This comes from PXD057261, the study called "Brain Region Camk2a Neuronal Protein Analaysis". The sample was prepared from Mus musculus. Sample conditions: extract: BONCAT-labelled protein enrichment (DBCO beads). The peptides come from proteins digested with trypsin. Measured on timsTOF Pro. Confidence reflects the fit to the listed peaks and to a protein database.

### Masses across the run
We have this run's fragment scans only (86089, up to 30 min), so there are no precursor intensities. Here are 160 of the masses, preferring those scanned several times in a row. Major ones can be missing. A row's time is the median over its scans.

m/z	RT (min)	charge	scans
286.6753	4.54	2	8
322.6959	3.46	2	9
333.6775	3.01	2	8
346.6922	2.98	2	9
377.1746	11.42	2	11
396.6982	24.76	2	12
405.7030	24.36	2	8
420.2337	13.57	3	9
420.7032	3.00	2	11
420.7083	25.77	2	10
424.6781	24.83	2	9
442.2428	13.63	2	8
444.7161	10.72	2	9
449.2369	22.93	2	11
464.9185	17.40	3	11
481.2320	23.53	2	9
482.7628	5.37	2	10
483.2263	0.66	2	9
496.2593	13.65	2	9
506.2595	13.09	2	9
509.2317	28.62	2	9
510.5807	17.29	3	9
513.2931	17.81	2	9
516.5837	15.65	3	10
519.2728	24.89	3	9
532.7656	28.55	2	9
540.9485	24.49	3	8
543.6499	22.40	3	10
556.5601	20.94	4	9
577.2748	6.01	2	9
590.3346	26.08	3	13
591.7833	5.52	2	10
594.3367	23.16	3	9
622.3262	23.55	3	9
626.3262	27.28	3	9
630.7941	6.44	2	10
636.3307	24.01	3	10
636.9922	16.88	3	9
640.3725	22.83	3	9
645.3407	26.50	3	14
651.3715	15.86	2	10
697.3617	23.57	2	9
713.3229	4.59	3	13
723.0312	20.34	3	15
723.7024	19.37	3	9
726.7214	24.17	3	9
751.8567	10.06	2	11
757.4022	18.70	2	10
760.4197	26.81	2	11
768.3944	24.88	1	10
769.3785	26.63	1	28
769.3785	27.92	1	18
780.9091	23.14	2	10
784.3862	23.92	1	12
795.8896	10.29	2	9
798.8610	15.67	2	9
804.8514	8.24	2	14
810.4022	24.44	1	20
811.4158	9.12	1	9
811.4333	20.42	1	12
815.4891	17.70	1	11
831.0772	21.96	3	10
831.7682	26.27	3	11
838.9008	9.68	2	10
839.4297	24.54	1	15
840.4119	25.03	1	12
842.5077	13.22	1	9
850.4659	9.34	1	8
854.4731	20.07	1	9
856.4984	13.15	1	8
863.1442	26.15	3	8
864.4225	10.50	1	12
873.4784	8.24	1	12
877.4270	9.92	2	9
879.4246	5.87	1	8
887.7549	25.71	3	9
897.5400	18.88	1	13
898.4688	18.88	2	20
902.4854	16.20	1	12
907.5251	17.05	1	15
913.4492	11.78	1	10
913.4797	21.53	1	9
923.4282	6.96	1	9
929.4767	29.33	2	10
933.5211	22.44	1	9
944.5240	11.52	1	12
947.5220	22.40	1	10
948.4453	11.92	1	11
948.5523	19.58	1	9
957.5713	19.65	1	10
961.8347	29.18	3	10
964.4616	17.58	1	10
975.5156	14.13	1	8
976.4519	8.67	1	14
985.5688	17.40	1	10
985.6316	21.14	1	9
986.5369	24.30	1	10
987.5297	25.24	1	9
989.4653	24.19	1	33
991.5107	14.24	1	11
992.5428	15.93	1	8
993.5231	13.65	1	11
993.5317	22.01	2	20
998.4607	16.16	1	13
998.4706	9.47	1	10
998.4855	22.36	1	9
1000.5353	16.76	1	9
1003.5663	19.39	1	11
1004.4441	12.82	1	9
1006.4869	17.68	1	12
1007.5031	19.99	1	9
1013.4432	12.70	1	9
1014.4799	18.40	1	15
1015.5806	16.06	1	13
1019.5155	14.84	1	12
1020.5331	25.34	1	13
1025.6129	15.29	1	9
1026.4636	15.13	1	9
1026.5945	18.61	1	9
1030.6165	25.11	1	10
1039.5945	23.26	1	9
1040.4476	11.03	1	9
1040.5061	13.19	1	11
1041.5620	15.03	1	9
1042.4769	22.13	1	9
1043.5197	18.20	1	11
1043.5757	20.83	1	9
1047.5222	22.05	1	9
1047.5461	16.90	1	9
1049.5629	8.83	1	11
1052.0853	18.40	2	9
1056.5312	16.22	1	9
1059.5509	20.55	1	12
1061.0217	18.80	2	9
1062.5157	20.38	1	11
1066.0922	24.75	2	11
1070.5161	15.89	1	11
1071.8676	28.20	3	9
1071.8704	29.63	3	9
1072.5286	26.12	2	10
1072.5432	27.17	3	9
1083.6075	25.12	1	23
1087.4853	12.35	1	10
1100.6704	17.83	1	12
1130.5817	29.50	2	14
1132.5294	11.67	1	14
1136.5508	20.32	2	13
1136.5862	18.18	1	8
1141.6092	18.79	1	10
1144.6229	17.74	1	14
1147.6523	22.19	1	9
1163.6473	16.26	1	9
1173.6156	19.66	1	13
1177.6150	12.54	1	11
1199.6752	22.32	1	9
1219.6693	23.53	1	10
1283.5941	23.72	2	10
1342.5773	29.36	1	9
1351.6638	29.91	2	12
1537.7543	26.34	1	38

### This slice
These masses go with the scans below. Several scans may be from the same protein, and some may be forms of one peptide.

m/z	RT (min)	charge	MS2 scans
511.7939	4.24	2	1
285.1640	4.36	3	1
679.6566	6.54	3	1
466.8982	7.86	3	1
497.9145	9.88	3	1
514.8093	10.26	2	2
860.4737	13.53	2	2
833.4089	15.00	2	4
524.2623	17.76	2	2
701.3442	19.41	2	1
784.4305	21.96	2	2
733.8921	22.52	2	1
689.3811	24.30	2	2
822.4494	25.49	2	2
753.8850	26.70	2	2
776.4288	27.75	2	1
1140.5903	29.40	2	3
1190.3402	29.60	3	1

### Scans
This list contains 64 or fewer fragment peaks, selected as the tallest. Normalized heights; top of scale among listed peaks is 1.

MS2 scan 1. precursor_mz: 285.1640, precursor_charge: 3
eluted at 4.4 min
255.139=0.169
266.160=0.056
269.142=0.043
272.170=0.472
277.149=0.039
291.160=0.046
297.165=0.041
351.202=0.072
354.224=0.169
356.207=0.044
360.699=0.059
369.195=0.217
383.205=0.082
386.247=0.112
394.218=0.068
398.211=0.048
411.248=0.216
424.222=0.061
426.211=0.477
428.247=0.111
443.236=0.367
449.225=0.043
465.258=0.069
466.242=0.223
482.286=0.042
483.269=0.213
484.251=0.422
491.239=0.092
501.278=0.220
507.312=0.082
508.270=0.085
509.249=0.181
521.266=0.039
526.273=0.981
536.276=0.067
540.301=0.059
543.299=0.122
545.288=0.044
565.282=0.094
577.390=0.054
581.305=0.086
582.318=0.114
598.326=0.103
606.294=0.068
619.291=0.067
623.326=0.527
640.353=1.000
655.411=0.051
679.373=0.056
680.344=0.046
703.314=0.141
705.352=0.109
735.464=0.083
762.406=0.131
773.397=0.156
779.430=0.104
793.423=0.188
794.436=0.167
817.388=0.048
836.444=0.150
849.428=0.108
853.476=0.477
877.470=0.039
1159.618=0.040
Fragment ions: 272.170 = y2, 411.248 = y3-NH3, 426.211 = b4, 466.242 = internal-PDRP, 526.273 = y4-NH3, 543.299 = y4, 565.282 = b5-NH3, 582.318 = b5, 623.326 = y5-NH3, 640.353 = y5, 679.373 = b6, 779.430 = y6-NH3, 853.476 = p
What it could be:
  GRPDRPR (98%)
From: Neurofascin (Nfasc, Q810U3)

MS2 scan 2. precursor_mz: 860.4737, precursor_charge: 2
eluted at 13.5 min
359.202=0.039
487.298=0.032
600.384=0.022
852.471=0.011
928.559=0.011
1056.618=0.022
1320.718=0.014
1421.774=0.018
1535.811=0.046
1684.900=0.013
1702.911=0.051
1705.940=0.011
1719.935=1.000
Fragment ions: 359.202 = y3, 487.298 = y4, 600.384 = y5, 928.559 = y8, 1056.618 = y9, 1320.718 = y11, 1421.774 = y12, 1535.811 = y13, 1719.935 = p
What it could be:
  ALNTTYQSQLIKPSR (99%)
From: Early growth response protein 1 (Egr1, P08046)

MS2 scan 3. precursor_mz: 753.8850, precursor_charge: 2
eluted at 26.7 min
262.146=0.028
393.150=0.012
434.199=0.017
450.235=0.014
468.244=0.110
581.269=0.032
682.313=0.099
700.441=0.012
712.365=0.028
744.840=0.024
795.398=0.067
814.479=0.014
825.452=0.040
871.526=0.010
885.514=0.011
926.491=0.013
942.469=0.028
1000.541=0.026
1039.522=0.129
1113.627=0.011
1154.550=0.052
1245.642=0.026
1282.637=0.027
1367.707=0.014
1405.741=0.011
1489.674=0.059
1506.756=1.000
Fragment ions: 262.146 = y2, 434.199 = y4, 450.235 = b4-H2O, 468.244 = b4, 581.269 = y5, 682.313 = y6, 712.365 = b6, 795.398 = y7, 825.452 = b7, 926.491 = b8, 942.469 = y8, 1039.522 = y9, 1154.550 = y10, 1282.637 = y11, 1506.756 = p
What it could be:
  (pyro)-QLKDPFLTFGDSR (99%)
From: BCL11 transcription factor A (Bcl11a, Q9QYE3)

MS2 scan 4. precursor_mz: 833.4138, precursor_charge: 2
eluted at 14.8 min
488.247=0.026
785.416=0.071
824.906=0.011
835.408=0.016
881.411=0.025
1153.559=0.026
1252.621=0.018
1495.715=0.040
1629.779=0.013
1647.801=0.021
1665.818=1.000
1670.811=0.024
Fragment ions: 488.247 = y4, 785.416 = y7, 824.906 = p-NH3 2+, 881.411 = b9, 1153.559 = y11, 1252.621 = y12, 1495.715 = y14, 1665.818 = p
What it could be:
  AVNEVGSSHPSLPSER (90%)
From: Neurofascin (Nfasc, Q810U3)

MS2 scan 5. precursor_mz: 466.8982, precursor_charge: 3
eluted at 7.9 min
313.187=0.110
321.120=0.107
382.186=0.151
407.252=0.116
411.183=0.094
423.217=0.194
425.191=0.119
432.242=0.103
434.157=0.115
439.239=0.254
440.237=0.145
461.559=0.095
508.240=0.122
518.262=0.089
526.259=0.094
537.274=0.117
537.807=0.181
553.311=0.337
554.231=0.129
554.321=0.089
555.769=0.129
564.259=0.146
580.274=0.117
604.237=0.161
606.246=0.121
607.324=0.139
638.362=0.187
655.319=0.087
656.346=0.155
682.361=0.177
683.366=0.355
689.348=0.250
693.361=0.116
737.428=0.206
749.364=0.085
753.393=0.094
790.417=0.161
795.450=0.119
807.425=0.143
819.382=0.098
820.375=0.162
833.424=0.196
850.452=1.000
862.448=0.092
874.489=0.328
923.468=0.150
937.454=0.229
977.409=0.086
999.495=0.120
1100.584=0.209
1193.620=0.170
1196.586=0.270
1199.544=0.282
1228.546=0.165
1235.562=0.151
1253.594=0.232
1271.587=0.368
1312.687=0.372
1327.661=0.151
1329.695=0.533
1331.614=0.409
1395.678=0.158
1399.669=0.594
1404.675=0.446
Fragment ions: 423.217 = y3-NH3, 440.237 = y3, 553.311 = y4, 604.237 = b5, 682.361 = y5, 795.450 = y6, 1199.544 = y9
What it could be:
  KAC(cam)DELELHQR (90%)
From: Zinc finger MYND domain-containing protein 11 (Zmynd11, Q8R5C8)

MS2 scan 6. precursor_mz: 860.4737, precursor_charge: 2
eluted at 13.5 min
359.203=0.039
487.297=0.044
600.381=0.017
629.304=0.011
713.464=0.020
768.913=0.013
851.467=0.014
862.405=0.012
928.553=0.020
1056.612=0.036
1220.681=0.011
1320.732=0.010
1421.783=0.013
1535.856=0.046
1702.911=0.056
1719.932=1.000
Same precursor as scan 2 and at about the same time. Shared peaks include that scan's y3, y4, y5, y8, y9, y11 and y12.
Fragment ions: 359.203 = y3, 487.297 = y4, 600.381 = y5, 713.464 = y6, 851.467 = p-H2O 2+, 928.553 = y8, 1056.612 = y9, 1320.732 = y11, 1421.783 = y12, 1719.932 = p
What it could be:
  ALNTTYQSQLIKPSR (99%)
From: Early growth response protein 1 (Egr1, P08046)

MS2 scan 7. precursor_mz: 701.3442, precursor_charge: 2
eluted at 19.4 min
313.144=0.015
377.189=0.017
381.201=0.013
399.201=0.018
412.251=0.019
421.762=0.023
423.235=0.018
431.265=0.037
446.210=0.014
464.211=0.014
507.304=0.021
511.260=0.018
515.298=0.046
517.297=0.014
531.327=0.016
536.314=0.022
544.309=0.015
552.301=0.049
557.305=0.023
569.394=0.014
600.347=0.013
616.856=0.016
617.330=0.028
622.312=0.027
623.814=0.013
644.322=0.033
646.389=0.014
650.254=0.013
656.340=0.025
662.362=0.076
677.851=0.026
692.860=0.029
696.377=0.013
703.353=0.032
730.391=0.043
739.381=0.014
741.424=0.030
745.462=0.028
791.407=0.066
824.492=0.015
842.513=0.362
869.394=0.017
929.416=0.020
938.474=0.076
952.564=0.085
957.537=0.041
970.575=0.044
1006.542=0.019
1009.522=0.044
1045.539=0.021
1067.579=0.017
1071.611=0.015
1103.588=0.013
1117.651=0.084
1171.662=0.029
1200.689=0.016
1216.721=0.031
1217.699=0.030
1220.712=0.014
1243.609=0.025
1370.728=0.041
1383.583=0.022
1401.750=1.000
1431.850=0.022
Fragment ions: 446.210 = b5-H2O, 464.211 = b5, 515.298 = y4, 622.312 = y10 2+, 662.362 = y5, 791.407 = y6, 869.394 = b8-H2O, 938.474 = y7, 1009.522 = y8, 1243.609 = y10
What it could be:
  SASFAFEFPKDR (90%)
From: Inactive tyrosine-protein kinase PRAG1 (Prag1, Q571I4)

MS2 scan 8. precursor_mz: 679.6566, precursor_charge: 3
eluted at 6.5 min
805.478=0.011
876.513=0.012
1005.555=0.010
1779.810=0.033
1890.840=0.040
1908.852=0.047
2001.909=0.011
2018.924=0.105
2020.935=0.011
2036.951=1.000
Fragment ions: none
What it could be: not identified

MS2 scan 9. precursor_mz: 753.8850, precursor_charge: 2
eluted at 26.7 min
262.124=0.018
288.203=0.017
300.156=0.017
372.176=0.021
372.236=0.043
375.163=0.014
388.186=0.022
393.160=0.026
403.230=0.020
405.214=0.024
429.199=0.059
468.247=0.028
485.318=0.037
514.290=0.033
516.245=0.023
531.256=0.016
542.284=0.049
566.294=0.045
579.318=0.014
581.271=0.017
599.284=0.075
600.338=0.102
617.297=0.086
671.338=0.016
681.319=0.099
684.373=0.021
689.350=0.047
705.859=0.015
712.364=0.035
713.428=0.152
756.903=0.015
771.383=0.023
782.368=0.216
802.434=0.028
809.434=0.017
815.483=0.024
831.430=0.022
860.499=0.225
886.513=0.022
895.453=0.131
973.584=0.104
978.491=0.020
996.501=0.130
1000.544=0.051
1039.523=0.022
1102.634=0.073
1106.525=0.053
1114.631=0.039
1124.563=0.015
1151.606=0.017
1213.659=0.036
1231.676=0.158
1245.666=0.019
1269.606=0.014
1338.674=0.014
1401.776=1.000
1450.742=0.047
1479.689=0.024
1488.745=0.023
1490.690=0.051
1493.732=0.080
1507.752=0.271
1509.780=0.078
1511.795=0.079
Same precursor as scan 3 and at about the same time. Shared peaks include that scan's b4, b6, y5 and y9.
Fragment ions: 468.247 = b4, 581.271 = y5, 684.373 = a6, 689.350 = y12-H2O 2+, 712.364 = b6, 1039.523 = y9
What it could be:
  (pyro)-QLKDPFLTFGDSR (90%)
From: BCL11 transcription factor A (Bcl11a, Q9QYE3)

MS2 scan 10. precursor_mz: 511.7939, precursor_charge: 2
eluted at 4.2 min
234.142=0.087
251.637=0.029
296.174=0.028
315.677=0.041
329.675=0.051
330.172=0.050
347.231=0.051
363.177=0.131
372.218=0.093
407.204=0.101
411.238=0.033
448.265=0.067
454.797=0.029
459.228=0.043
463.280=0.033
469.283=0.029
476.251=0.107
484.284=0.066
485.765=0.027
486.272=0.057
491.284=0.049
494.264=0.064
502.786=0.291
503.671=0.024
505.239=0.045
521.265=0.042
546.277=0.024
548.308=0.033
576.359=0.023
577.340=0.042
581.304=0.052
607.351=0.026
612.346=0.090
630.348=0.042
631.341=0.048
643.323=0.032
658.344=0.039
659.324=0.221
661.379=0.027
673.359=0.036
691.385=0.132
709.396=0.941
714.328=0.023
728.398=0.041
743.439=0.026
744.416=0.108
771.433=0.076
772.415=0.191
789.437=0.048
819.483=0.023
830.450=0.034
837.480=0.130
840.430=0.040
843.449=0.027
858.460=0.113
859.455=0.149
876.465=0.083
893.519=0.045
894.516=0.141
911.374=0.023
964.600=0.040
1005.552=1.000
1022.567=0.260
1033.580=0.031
Fragment ions: 234.142 = y2, 296.174 = b3-H2O, 329.675 = b6-H2O 2+, 330.172 = b6-NH3 2+, 347.231 = y3, 363.177 = internal-PQH, 411.238 = b4, 484.284 = y4, 502.786 = p-H2O 2+, 612.346 = y5, 658.344 = b6-H2O, 659.324 = b6-NH3, 691.385 = y6-H2O, 709.396 = y6, 771.433 = b7-H2O, 772.415 = b7-NH3, 789.437 = b7, 819.483 = y7-H2O, 837.480 = y7, 858.460 = b8-H2O, 859.455 = b8-NH3, 876.465 = b8, 894.516 = y8, 1022.567 = p
What it could be:
  QGKPQHLSK (99%)
From: BCL11 transcription factor A (Bcl11a, Q9QYE3)

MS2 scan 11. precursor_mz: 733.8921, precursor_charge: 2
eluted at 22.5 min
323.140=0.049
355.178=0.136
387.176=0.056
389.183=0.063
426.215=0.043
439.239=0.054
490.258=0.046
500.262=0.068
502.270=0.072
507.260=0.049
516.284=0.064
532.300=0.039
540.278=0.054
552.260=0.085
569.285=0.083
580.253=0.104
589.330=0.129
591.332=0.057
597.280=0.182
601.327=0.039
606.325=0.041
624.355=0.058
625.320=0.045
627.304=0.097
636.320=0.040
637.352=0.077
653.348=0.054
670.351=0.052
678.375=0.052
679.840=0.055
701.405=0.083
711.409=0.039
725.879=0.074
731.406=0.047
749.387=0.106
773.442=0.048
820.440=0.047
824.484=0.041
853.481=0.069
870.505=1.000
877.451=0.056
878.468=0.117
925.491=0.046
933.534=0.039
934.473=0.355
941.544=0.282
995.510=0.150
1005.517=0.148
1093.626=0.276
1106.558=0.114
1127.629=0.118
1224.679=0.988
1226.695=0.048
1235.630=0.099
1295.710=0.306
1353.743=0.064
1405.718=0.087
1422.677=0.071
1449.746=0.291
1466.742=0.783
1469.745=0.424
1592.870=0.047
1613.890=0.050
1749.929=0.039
Fragment ions: 323.140 = b4-NH3, 355.178 = internal-APW, 426.215 = internal-APWA, 569.285 = a6, 580.253 = b6-NH3, 589.330 = y6, 597.280 = b6, 773.442 = y8, 853.481 = y9-NH3, 870.505 = y9, 878.468 = b9, 941.544 = y10, 1127.629 = y11, 1224.679 = y12, 1295.710 = y13
What it could be:
  GNAPWAPALGLANSK (99%)
From: Inactive tyrosine-protein kinase PRAG1 (Prag1, Q571I4)
Further peaks fit a co-eluting peptide: LTFTAGGAIEFGQR, 2+, precursor 734.38. Ions: 877.451 = y8, 934.473 = y9, 1005.517 = y10, 1106.558 = y11

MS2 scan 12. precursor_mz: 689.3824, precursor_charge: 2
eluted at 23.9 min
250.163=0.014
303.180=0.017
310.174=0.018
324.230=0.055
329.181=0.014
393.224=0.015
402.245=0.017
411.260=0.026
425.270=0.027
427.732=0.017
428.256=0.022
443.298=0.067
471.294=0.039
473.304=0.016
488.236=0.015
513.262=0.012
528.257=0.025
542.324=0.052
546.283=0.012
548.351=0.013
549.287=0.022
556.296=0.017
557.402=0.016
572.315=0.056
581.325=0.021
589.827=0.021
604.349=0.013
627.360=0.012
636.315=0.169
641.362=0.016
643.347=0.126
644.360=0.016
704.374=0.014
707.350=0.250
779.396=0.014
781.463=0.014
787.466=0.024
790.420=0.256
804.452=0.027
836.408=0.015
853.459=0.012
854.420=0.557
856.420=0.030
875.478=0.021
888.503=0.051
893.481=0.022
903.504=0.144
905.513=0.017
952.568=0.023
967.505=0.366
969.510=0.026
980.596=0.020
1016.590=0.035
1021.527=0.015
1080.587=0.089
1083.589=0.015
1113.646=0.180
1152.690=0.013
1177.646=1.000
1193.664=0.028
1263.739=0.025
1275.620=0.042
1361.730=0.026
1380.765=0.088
Fragment ions: 303.180 = y2, 324.230 = internal-PLL, 402.245 = y3, 411.260 = b4, 471.294 = internal-PLLF, 549.287 = y4, 572.315 = y5-CH4SO, 636.315 = y5, 707.350 = y6, 790.420 = y7-CH4SO, 836.408 = y7-H2O, 854.420 = y7, 903.504 = y8-CH4SO, 967.505 = y8, 1016.590 = y9-CH4SO, 1080.587 = y9, 1113.646 = y10-CH4SO, 1177.646 = y10
What it could be:
  TVPLLFASM(ox)VQR (99%)
From: Long-chain fatty acid transport protein 4 (Slc27a4, Q91VE0)

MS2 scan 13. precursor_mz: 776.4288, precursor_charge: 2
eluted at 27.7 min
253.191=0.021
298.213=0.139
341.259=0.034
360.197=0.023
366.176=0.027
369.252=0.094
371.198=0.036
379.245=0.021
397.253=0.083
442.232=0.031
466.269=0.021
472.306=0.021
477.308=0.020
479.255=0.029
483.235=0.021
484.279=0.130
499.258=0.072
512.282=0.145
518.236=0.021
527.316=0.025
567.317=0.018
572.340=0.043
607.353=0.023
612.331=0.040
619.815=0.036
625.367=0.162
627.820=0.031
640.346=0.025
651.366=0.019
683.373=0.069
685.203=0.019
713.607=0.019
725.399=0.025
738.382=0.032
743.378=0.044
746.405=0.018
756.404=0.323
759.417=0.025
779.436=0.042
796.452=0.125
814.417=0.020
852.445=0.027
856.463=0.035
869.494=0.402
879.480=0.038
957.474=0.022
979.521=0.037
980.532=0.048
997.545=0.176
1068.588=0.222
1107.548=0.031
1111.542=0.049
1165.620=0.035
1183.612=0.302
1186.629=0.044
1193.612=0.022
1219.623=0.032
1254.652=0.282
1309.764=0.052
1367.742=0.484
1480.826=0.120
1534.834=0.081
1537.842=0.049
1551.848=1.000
Fragment ions: 298.213 = b3, 366.176 = internal-LDH, 369.252 = b4, 379.245 = y3-H2O, 397.253 = y3, 466.269 = b5-H2O, 484.279 = b5, 512.282 = y4, 607.353 = y5-H2O, 625.367 = y5, 627.820 = y11 2+, 683.373 = b7, 738.382 = y6-H2O, 756.404 = y6, 779.436 = b8-NH3, 796.452 = b8, 869.494 = y7, 979.521 = y8-H2O, 980.532 = y8-NH3, 997.545 = y8, 1068.588 = y9, 1165.620 = y10-H2O, 1183.612 = y10, 1254.652 = y11, 1367.742 = y12, 1480.826 = y13, 1551.848 = p
What it could be:
  ALLADAQIMLDHLK (99%)
From: Unconventional myosin-XVIIIa (Myo18a, Q9JMH9)

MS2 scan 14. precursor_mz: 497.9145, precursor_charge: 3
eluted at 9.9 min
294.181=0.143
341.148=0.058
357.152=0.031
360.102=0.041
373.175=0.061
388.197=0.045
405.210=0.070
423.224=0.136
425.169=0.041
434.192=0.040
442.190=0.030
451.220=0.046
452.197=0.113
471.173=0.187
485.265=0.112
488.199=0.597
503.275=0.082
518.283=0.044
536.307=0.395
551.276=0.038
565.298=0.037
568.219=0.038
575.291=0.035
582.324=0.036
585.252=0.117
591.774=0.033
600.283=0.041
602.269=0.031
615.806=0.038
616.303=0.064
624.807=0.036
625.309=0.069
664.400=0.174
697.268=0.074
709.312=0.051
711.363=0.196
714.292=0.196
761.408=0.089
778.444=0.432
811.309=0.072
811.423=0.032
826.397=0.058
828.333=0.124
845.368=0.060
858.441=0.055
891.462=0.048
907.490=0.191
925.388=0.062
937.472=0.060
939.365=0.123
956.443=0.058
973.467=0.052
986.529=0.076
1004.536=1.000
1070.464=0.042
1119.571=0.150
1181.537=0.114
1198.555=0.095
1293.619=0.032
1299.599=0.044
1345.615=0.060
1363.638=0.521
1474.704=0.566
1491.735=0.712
Fragment ions: 294.181 = y2, 341.148 = internal-PEN, 360.102 = internal-DED, 373.175 = b3, 405.210 = y3-H2O, 423.224 = y3, 471.173 = b4-NH3, 488.199 = b4, 536.307 = y4, 551.276 = y9-H2O 2+, 568.219 = b5-NH3, 582.324 = internal-PENKI, 585.252 = b5, 615.806 = y10-H2O 2+, 616.303 = y10-NH3 2+, 624.807 = y10 2+, 664.400 = y5, 697.268 = b6-NH3, 711.363 = internal-PENKIE, 714.292 = b6, 761.408 = y6-NH3, 778.444 = y6, 811.309 = b7-NH3, 828.333 = b7, 907.490 = y7, 956.443 = b8, 986.529 = y8-H2O, 1004.536 = y8, 1119.571 = y9, 1181.537 = b10-NH3, 1198.555 = b10, 1345.615 = b11, 1363.638 = y11, 1491.735 = p
What it could be:
  KDEDPENKIEFK (99%)
From: Protein Red (Ik, Q9Z1M8)

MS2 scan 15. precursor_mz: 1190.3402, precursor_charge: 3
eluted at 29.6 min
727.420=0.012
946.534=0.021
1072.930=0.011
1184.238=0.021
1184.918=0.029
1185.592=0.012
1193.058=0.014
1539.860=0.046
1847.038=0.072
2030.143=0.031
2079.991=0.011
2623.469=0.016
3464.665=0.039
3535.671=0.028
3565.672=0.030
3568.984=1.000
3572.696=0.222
Fragment ions: 727.420 = b6, 946.534 = y9, 1539.860 = y15, 1847.038 = y18, 2030.143 = b19, 2623.469 = b25, 3568.984 = p
What it could be:
  LLQPFQPGSKPPFLATPPLPPLQSAPPPSQPPVK (60%)
From: BCL11 transcription factor A (Bcl11a, Q9QYE3), if the peptide is right

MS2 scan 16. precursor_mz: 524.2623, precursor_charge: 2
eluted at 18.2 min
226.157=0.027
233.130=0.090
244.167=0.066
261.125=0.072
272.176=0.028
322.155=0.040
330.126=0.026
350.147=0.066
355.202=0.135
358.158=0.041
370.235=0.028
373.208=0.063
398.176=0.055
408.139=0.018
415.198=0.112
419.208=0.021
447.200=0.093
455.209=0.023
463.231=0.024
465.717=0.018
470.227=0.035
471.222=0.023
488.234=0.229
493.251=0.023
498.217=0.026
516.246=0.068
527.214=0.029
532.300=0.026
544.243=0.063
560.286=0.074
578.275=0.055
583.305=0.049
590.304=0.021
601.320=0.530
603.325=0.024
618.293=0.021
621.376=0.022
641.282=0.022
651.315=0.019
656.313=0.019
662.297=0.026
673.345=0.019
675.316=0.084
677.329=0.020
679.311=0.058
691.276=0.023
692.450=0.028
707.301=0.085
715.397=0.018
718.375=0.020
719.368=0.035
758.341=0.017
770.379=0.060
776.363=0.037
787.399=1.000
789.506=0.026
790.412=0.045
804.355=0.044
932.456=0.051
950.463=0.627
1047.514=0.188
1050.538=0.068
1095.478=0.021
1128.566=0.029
Fragment ions: 226.157 = y2-H2O, 233.130 = a2, 244.167 = y2, 261.125 = b2, 355.202 = y3-H2O, 358.158 = internal-LDE, 373.208 = y3, 415.198 = internal-WLD, 419.208 = a3, 447.200 = b3, 463.231 = internal-YWL, 470.227 = y4-H2O, 488.234 = y4, 544.243 = internal-WLDE, 560.286 = b4, 583.305 = y5-H2O, 601.320 = y5, 675.316 = b5, 770.379 = y6-NH3, 776.363 = a6, 787.399 = y6, 804.355 = b6, 932.456 = y7-H2O, 950.463 = y7, 1047.514 = p
What it could be:
  PYWLDEPK (99%)
From: Neurofascin (Nfasc, Q810U3)

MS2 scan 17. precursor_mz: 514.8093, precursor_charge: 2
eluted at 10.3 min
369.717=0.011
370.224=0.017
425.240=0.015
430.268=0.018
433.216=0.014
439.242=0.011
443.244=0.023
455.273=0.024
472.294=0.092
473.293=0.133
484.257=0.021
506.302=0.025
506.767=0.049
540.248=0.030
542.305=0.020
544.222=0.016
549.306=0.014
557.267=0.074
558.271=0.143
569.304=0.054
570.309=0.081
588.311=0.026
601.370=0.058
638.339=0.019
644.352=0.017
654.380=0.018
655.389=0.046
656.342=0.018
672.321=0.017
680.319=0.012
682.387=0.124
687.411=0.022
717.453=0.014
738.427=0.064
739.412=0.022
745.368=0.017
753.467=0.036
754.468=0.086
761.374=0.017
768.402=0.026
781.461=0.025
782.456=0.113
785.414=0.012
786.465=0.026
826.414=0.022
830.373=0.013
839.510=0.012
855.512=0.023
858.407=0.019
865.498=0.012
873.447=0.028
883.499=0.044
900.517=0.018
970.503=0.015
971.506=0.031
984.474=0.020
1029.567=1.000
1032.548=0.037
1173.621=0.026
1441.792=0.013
Fragment ions: 506.302 = p-NH3 2+, 569.304 = b5, 682.387 = b6, 753.467 = a7, 781.461 = b7
What it could be:
  SRVPELVTK (90%)
From: Unconventional myosin-XVIIIa (Myo18a, Q9JMH9)

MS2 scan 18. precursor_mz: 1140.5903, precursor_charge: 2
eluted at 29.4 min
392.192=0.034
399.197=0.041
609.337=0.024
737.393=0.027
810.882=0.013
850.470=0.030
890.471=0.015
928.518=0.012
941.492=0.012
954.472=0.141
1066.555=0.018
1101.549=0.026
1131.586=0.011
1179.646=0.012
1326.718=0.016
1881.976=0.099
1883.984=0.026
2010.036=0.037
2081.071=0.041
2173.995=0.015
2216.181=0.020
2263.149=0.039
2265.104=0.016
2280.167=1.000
Fragment ions: 399.197 = b4, 609.337 = b6, 737.393 = b7, 850.470 = b8, 890.471 = y8-CH4SO, 941.492 = y16 2+, 954.472 = y8, 1066.555 = b10, 1101.549 = y9, 1131.586 = p-H2O 2+, 1179.646 = b11, 1326.718 = b12, 1881.976 = y16, 2010.036 = y17, 2081.071 = y18, 2280.167 = p
What it could be:
  AQAQPIQLTDLFPGM(ox)TYTLR (90%)
From: Neurofascin (Nfasc, Q810U3)

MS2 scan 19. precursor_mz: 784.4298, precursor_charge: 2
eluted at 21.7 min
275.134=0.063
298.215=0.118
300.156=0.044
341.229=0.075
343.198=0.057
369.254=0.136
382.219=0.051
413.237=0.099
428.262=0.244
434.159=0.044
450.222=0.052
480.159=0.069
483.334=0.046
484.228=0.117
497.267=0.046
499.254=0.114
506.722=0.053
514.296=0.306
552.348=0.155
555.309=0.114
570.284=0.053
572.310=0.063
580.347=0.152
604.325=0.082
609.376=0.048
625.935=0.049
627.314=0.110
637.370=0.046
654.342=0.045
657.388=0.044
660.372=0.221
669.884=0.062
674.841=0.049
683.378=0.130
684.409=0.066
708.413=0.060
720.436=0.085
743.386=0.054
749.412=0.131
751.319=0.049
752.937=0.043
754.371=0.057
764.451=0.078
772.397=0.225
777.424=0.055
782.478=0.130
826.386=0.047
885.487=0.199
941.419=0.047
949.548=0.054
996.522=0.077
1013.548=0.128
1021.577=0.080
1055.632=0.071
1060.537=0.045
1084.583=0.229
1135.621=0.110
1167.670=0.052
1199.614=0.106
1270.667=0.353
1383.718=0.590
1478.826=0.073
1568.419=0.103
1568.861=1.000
Compared with scan 13, the neutral mass is about 16.00 Da heavier. The peaks in common include that scan's b3, b4 and b7. Moved by the same mass: that scan's y6 to 772.397, y7 to 885.487, y8 to 1013.548, y9 to 1084.583, y10 to 1199.614.
Fragment ions: 298.215 = b3, 300.156 = internal-LAD, 369.254 = b4, 555.309 = b6, 627.314 = y11-NH3 2+, 683.378 = b7, 772.397 = y6, 885.487 = y7, 949.548 = y8-CH4SO, 996.522 = y8-NH3, 1013.548 = y8, 1084.583 = y9, 1135.621 = y10-CH4SO, 1199.614 = y10, 1270.667 = y11, 1383.718 = y12, 1478.826 = y13-H2O
What it could be:
  ALLADAQIM(ox)LDHLK (99%)
From: Unconventional myosin-XVIIIa (Myo18a, Q9JMH9)

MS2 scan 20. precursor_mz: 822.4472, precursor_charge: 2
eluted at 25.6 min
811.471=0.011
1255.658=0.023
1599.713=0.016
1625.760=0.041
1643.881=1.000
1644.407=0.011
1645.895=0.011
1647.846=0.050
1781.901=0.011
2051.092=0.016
Fragment ions: 811.471 = b7, 1255.658 = b11, 1643.881 = p
What it could be:
  RAVEELLESLDLEK (60%)
From: Unconventional myosin-XVIIIa (Myo18a, Q9JMH9), if the peptide is right

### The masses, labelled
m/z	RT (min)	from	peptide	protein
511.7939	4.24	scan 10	QGKPQHLSK	Bcl11a
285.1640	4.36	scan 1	GRPDRPR	Nfasc
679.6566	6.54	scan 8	unknown	-
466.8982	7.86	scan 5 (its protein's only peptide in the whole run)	KAC(cam)DELELHQR	Zmynd11 (rests on one peptide)
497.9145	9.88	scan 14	KDEDPENKIEFK	Ik
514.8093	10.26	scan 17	SRVPELVTK	Myo18a
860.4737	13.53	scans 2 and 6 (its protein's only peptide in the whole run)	ALNTTYQSQLIKPSR	Egr1 (rests on one peptide)
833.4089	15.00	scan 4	AVNEVGSSHPSLPSER	Nfasc
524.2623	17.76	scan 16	PYWLDEPK	Nfasc
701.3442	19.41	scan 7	SASFAFEFPKDR	Prag1
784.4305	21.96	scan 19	ALLADAQIM(ox)LDHLK	Myo18a
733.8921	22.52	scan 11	GNAPWAPALGLANSK	Prag1
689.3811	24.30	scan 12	TVPLLFASM(ox)VQR	Slc27a4
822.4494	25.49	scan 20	RAVEELLESLDLEK (uncertain)	Myo18a, if the peptide is right
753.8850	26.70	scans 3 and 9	(pyro)-QLKDPFLTFGDSR	Bcl11a
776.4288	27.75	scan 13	ALLADAQIMLDHLK	Myo18a
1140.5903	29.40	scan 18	AQAQPIQLTDLFPGM(ox)TYTLR	Nfasc
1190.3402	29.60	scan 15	LLQPFQPGSKPPFLATPPLPPLQSAPPPSQPPVK (uncertain)	Bcl11a, if the peptide is right

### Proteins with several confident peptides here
- Scans 1, 4, 16 and 18: 4 peptides of Neurofascin (Nfasc, Q810U3). These scans cover residues 337-344, 626-632, 704-719 and 1057-1076 of its 1240 residues.
- Scans 3, 9 and 10: 2 peptides of BCL11 transcription factor A (Bcl11a, Q9QYE3). These scans cover residues 6-14 and 668-680 of its 835 residues. Scan 15 may belong here too.
- Scans 7 and 11: 2 peptides of Inactive tyrosine-protein kinase PRAG1 (Prag1, Q571I4). These scans cover residues 669-680 and 866-880 of its 1373 residues.
- Scans 13, 17 and 19: 2 peptides of Unconventional myosin-XVIIIa (Myo18a, Q9JMH9). These scans cover residues 191-199 and 1659-1672 of its 2050 residues. Scan 20 may belong here too.